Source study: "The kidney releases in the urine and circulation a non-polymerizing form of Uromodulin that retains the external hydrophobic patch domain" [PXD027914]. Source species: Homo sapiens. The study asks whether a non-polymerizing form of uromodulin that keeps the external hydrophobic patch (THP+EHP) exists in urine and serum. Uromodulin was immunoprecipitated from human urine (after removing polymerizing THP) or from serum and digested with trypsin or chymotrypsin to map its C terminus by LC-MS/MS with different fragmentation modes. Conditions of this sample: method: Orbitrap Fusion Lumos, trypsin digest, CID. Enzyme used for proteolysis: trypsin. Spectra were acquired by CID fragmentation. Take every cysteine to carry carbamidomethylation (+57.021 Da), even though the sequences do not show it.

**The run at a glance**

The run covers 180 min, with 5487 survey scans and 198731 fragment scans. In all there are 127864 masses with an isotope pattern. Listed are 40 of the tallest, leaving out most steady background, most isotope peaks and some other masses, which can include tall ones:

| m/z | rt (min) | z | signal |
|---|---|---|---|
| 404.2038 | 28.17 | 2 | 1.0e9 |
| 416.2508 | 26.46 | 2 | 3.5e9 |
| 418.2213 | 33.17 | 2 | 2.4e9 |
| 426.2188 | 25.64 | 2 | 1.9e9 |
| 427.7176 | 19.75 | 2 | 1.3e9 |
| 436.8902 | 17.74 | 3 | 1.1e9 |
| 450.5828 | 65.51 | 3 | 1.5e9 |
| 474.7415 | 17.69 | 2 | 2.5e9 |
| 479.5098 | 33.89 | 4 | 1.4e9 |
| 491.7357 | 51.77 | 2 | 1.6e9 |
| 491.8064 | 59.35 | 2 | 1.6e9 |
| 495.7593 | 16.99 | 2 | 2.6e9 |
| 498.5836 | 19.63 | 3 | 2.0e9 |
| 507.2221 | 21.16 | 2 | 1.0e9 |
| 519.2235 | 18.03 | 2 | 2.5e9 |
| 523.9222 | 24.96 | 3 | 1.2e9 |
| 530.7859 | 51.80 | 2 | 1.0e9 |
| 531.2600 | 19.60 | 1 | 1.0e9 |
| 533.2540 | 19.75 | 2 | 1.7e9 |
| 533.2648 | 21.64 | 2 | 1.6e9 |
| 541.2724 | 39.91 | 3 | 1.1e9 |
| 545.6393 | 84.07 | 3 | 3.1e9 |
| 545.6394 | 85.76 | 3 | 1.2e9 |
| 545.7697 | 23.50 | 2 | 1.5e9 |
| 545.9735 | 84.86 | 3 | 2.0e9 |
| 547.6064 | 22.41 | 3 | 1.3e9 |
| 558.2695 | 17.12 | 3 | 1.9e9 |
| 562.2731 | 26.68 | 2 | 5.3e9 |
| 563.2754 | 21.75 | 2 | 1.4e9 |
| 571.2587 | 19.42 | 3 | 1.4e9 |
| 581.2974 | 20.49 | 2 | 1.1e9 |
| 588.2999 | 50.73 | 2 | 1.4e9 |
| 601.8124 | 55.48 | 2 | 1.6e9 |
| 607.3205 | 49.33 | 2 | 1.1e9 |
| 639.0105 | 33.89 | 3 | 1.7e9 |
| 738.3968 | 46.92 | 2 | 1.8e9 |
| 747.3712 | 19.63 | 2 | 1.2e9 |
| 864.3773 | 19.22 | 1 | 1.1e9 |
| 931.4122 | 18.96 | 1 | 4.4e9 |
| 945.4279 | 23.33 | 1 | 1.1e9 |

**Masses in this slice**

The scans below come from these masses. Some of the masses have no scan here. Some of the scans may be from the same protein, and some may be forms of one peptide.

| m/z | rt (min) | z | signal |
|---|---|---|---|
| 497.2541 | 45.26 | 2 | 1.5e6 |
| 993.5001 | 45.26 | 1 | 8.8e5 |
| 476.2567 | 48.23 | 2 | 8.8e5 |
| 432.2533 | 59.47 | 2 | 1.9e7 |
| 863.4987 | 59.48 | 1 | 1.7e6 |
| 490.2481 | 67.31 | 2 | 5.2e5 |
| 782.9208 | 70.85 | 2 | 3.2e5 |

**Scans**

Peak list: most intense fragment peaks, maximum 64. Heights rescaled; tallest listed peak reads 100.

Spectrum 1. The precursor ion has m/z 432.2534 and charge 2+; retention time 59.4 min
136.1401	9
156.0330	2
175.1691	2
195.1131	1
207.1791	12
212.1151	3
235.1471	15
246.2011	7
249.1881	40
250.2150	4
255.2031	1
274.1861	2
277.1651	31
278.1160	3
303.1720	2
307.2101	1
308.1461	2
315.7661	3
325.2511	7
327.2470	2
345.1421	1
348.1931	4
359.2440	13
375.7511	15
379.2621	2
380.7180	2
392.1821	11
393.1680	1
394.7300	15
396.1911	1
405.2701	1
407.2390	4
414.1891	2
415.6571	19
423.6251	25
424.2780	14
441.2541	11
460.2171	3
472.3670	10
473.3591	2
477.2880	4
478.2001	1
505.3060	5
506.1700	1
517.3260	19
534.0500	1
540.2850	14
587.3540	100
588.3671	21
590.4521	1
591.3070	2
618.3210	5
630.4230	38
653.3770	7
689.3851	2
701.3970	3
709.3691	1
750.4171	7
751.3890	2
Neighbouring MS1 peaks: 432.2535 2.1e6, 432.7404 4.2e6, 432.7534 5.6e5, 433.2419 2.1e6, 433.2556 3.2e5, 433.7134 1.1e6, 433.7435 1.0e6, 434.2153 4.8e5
Interpretation: LYDILAR - 0.98
Annotation:
136.1401	9	unassigned
156.0330	2	unassigned
175.1691	2	unassigned
195.1131	1	unassigned
207.1791	12	unassigned
212.1151	3	unassigned
235.1471	15	unassigned
246.2011	7	unassigned
249.1881	40	unassigned
250.2150	4	unassigned
255.2031	1	unassigned
274.1861	2	unassigned
277.1651	31	b2
278.1160	3	unassigned
303.1720	2	unassigned
307.2101	1	unassigned
308.1461	2	unassigned
315.7661	3	unassigned
325.2511	7	unassigned
327.2470	2	unassigned
345.1421	1	unassigned
348.1931	4	unassigned
359.2440	13	y3
375.7511	15	unassigned
379.2621	2	unassigned
380.7180	2	unassigned
392.1821	11	b3
393.1680	1	unassigned
394.7300	15	unassigned
396.1911	1	unassigned
405.2701	1	unassigned
407.2390	4	unassigned
414.1891	2	unassigned
415.6571	19	unassigned
423.6251	25	unassigned
424.2780	14	unassigned
441.2541	11	unassigned
460.2171	3	unassigned
472.3670	10	unassigned
473.3591	2	unassigned
477.2880	4	unassigned
478.2001	1	unassigned
505.3060	5	unassigned
506.1700	1	unassigned
517.3260	19	unassigned
534.0500	1	unassigned
540.2850	14	unassigned
587.3540	100	y5
588.3671	21	y5 13C
590.4521	1	unassigned
591.3070	2	unassigned
618.3210	5	unassigned
630.4230	38	unassigned
653.3770	7	unassigned
689.3851	2	b6
701.3970	3	unassigned
709.3691	1	unassigned
750.4171	7	y6
751.3890	2	unassigned

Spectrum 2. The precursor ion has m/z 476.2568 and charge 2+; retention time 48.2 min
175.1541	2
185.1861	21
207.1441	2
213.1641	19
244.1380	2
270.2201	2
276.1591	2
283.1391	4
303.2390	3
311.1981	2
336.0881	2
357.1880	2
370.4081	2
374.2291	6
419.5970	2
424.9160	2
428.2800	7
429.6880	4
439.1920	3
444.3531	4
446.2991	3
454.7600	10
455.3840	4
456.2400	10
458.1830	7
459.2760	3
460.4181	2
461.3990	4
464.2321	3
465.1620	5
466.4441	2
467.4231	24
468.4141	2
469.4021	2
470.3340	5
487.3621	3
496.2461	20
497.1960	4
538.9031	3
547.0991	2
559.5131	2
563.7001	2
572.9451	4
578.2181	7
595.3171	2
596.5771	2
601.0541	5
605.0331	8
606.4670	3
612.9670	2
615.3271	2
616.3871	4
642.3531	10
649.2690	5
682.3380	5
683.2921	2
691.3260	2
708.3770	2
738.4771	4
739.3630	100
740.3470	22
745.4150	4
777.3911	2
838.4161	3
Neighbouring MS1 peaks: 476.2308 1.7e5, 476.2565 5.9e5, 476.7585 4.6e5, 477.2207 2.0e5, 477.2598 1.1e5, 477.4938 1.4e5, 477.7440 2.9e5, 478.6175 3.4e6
Interpretation: LVGWGYTR - 0.99
Annotation:
175.1541	2	unassigned
185.1861	21	unassigned
207.1441	2	unassigned
213.1641	19	b2
244.1380	2	unassigned
270.2201	2	unassigned
276.1591	2	y2
283.1391	4	unassigned
303.2390	3	unassigned
311.1981	2	unassigned
336.0881	2	unassigned
357.1880	2	unassigned
370.4081	2	unassigned
374.2291	6	unassigned
419.5970	2	unassigned
424.9160	2	unassigned
428.2800	7	unassigned
429.6880	4	unassigned
439.1920	3	unassigned
444.3531	4	unassigned
446.2991	3	unassigned
454.7600	10	unassigned
455.3840	4	unassigned
456.2400	10	unassigned
458.1830	7	unassigned
459.2760	3	unassigned
460.4181	2	unassigned
461.3990	4	unassigned
464.2321	3	unassigned
465.1620	5	unassigned
466.4441	2	unassigned
467.4231	24	unassigned
468.4141	2	unassigned
469.4021	2	unassigned
470.3340	5	unassigned
487.3621	3	unassigned
496.2461	20	y4
497.1960	4	unassigned
538.9031	3	unassigned
547.0991	2	unassigned
559.5131	2	unassigned
563.7001	2	unassigned
572.9451	4	unassigned
578.2181	7	unassigned
595.3171	2	unassigned
596.5771	2	unassigned
601.0541	5	unassigned
605.0331	8	unassigned
606.4670	3	unassigned
612.9670	2	unassigned
615.3271	2	unassigned
616.3871	4	unassigned
642.3531	10	unassigned
649.2690	5	unassigned
682.3380	5	y5
683.2921	2	unassigned
691.3260	2	unassigned
708.3770	2	unassigned
738.4771	4	unassigned
739.3630	100	y6
740.3470	22	unassigned
745.4150	4	unassigned
777.3911	2	b7
838.4161	3	y7

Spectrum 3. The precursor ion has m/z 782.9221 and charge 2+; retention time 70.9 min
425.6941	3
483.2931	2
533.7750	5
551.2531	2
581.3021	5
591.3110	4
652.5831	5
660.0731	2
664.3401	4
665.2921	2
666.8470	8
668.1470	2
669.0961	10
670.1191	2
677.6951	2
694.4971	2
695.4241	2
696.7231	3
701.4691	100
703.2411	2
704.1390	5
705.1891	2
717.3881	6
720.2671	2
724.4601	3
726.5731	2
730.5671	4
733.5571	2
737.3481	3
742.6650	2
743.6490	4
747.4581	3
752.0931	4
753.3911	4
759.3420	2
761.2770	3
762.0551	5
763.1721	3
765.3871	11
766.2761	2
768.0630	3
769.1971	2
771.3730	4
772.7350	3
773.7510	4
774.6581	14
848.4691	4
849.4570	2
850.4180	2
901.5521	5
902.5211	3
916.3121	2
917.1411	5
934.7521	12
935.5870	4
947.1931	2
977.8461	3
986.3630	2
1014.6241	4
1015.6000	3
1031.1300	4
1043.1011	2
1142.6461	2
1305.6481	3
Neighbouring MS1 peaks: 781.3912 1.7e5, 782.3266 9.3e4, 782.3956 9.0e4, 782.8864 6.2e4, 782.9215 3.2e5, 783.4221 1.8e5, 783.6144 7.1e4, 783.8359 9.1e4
Interpretation: LDGHQLLAGGEVDLK - 0.75
Annotation:
425.6941	3	unassigned
483.2931	2	unassigned
533.7750	5	unassigned
551.2531	2	b5
581.3021	5	unassigned
591.3110	4	unassigned
652.5831	5	unassigned
660.0731	2	unassigned
664.3401	4	b6
665.2921	2	unassigned
666.8470	8	unassigned
668.1470	2	unassigned
669.0961	10	unassigned
670.1191	2	unassigned
677.6951	2	unassigned
694.4971	2	unassigned
695.4241	2	unassigned
696.7231	3	unassigned
701.4691	100	unassigned
703.2411	2	unassigned
704.1390	5	unassigned
705.1891	2	unassigned
717.3881	6	y7
720.2671	2	unassigned
724.4601	3	unassigned
726.5731	2	unassigned
730.5671	4	unassigned
733.5571	2	unassigned
737.3481	3	unassigned
742.6650	2	unassigned
743.6490	4	unassigned
747.4581	3	unassigned
752.0931	4	unassigned
753.3911	4	unassigned
759.3420	2	unassigned
761.2770	3	unassigned
762.0551	5	unassigned
763.1721	3	unassigned
765.3871	11	unassigned
766.2761	2	unassigned
768.0630	3	unassigned
769.1971	2	unassigned
771.3730	4	y8-NH3
772.7350	3	unassigned
773.7510	4	unassigned
774.6581	14	unassigned
848.4691	4	b8
849.4570	2	unassigned
850.4180	2	unassigned
901.5521	5	unassigned
902.5211	3	unassigned
916.3121	2	unassigned
917.1411	5	unassigned
934.7521	12	unassigned
935.5870	4	unassigned
947.1931	2	unassigned
977.8461	3	unassigned
986.3630	2	unassigned
1014.6241	4	unassigned
1015.6000	3	unassigned
1031.1300	4	unassigned
1043.1011	2	unassigned
1142.6461	2	y11
1305.6481	3	b13

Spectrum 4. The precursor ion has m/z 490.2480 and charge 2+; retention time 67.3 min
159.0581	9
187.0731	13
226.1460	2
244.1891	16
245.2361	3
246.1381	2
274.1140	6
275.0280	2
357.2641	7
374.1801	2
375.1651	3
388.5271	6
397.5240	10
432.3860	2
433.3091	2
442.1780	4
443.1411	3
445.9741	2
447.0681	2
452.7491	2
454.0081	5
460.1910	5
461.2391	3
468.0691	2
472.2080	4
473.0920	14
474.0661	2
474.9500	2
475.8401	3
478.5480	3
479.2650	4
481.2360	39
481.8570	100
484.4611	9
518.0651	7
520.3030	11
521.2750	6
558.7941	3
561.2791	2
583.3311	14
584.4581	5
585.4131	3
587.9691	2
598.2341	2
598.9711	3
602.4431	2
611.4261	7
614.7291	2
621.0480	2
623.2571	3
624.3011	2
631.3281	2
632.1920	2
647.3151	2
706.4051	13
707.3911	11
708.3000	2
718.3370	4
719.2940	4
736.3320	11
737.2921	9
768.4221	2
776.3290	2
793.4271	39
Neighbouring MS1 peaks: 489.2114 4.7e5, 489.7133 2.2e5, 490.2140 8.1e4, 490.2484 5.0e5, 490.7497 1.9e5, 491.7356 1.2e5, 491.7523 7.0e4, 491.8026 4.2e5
Interpretation: DASWYLPK - 0.99
Annotation:
159.0581	9	unassigned
187.0731	13	b2
226.1460	2	unassigned
244.1891	16	unassigned
245.2361	3	unassigned
246.1381	2	unassigned
274.1140	6	b3
275.0280	2	unassigned
357.2641	7	y3
374.1801	2	unassigned
375.1651	3	unassigned
388.5271	6	unassigned
397.5240	10	unassigned
432.3860	2	unassigned
433.3091	2	unassigned
442.1780	4	b4-H2O
443.1411	3	unassigned
445.9741	2	unassigned
447.0681	2	unassigned
452.7491	2	unassigned
454.0081	5	unassigned
460.1910	5	b4
461.2391	3	unassigned
468.0691	2	unassigned
472.2080	4	unassigned
473.0920	14	unassigned
474.0661	2	unassigned
474.9500	2	unassigned
475.8401	3	unassigned
478.5480	3	unassigned
479.2650	4	unassigned
481.2360	39	prec-H2O++
481.8570	100	unassigned
484.4611	9	unassigned
518.0651	7	unassigned
520.3030	11	y4
521.2750	6	unassigned
558.7941	3	unassigned
561.2791	2	unassigned
583.3311	14	unassigned
584.4581	5	unassigned
585.4131	3	unassigned
587.9691	2	unassigned
598.2341	2	unassigned
598.9711	3	unassigned
602.4431	2	unassigned
611.4261	7	unassigned
614.7291	2	unassigned
621.0480	2	unassigned
623.2571	3	b5
624.3011	2	unassigned
631.3281	2	unassigned
632.1920	2	unassigned
647.3151	2	unassigned
706.4051	13	y5
707.3911	11	unassigned
708.3000	2	unassigned
718.3370	4	b6-H2O
719.2940	4	unassigned
736.3320	11	b6
737.2921	9	unassigned
768.4221	2	unassigned
776.3290	2	unassigned
793.4271	39	y6

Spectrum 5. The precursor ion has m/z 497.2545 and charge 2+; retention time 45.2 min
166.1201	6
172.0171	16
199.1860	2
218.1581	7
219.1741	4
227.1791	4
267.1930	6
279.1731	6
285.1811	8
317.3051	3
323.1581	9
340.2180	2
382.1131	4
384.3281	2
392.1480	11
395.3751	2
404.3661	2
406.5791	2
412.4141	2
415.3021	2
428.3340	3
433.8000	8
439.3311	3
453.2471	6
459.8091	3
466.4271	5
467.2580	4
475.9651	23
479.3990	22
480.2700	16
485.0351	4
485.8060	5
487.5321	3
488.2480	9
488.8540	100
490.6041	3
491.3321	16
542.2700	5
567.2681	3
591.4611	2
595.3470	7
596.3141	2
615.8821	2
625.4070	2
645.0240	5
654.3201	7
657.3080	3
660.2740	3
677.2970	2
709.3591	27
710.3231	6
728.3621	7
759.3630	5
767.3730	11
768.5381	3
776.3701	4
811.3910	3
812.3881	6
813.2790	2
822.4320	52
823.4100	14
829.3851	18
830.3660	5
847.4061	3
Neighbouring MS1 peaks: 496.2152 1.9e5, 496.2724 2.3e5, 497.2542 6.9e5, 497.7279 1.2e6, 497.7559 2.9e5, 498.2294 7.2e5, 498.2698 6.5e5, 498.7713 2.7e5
Interpretation: [Carbamyl]-QINDYVAK - 0.85
Annotation:
166.1201	6	unassigned
172.0171	16	unassigned
199.1860	2	unassigned
218.1581	7	y2
219.1741	4	unassigned
227.1791	4	unassigned
267.1930	6	unassigned
279.1731	6	unassigned
285.1811	8	unassigned
317.3051	3	unassigned
323.1581	9	unassigned
340.2180	2	unassigned
382.1131	4	unassigned
384.3281	2	unassigned
392.1480	11	unassigned
395.3751	2	unassigned
404.3661	2	unassigned
406.5791	2	unassigned
412.4141	2	unassigned
415.3021	2	unassigned
428.3340	3	unassigned
433.8000	8	unassigned
439.3311	3	unassigned
453.2471	6	unassigned
459.8091	3	unassigned
466.4271	5	unassigned
467.2580	4	unassigned
475.9651	23	unassigned
479.3990	22	unassigned
480.2700	16	unassigned
485.0351	4	unassigned
485.8060	5	unassigned
487.5321	3	unassigned
488.2480	9	prec-H2O++
488.8540	100	unassigned
490.6041	3	unassigned
491.3321	16	unassigned
542.2700	5	unassigned
567.2681	3	unassigned
591.4611	2	unassigned
595.3470	7	unassigned
596.3141	2	unassigned
615.8821	2	unassigned
625.4070	2	unassigned
645.0240	5	unassigned
654.3201	7	unassigned
657.3080	3	unassigned
660.2740	3	b5-NH3
677.2970	2	b5
709.3591	27	y6
710.3231	6	unassigned
728.3621	7	unassigned
759.3630	5	unassigned
767.3730	11	unassigned
768.5381	3	unassigned
776.3701	4	b6
811.3910	3	unassigned
812.3881	6	unassigned
813.2790	2	unassigned
822.4320	52	y7
823.4100	14	unassigned
829.3851	18	b7-H2O
830.3660	5	b7-NH3
847.4061	3	b7

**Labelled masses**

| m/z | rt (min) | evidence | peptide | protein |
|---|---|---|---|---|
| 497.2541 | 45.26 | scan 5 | [Carbamyl]-QINDYVAK | SERPINA5 |
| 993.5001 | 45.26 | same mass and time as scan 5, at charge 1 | [Carbamyl]-QINDYVAK | SERPINA5 |
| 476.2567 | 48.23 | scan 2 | LVGWGYTR | PLA2G15 |
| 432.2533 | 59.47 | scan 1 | LYDILAR | GLB1 |
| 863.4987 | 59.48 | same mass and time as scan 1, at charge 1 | LYDILAR | GLB1 |
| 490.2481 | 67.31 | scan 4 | DASWYLPK | MPST |
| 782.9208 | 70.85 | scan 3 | LDGHQLLAGGEVDLK (uncertain) | EGF, if the peptide is right |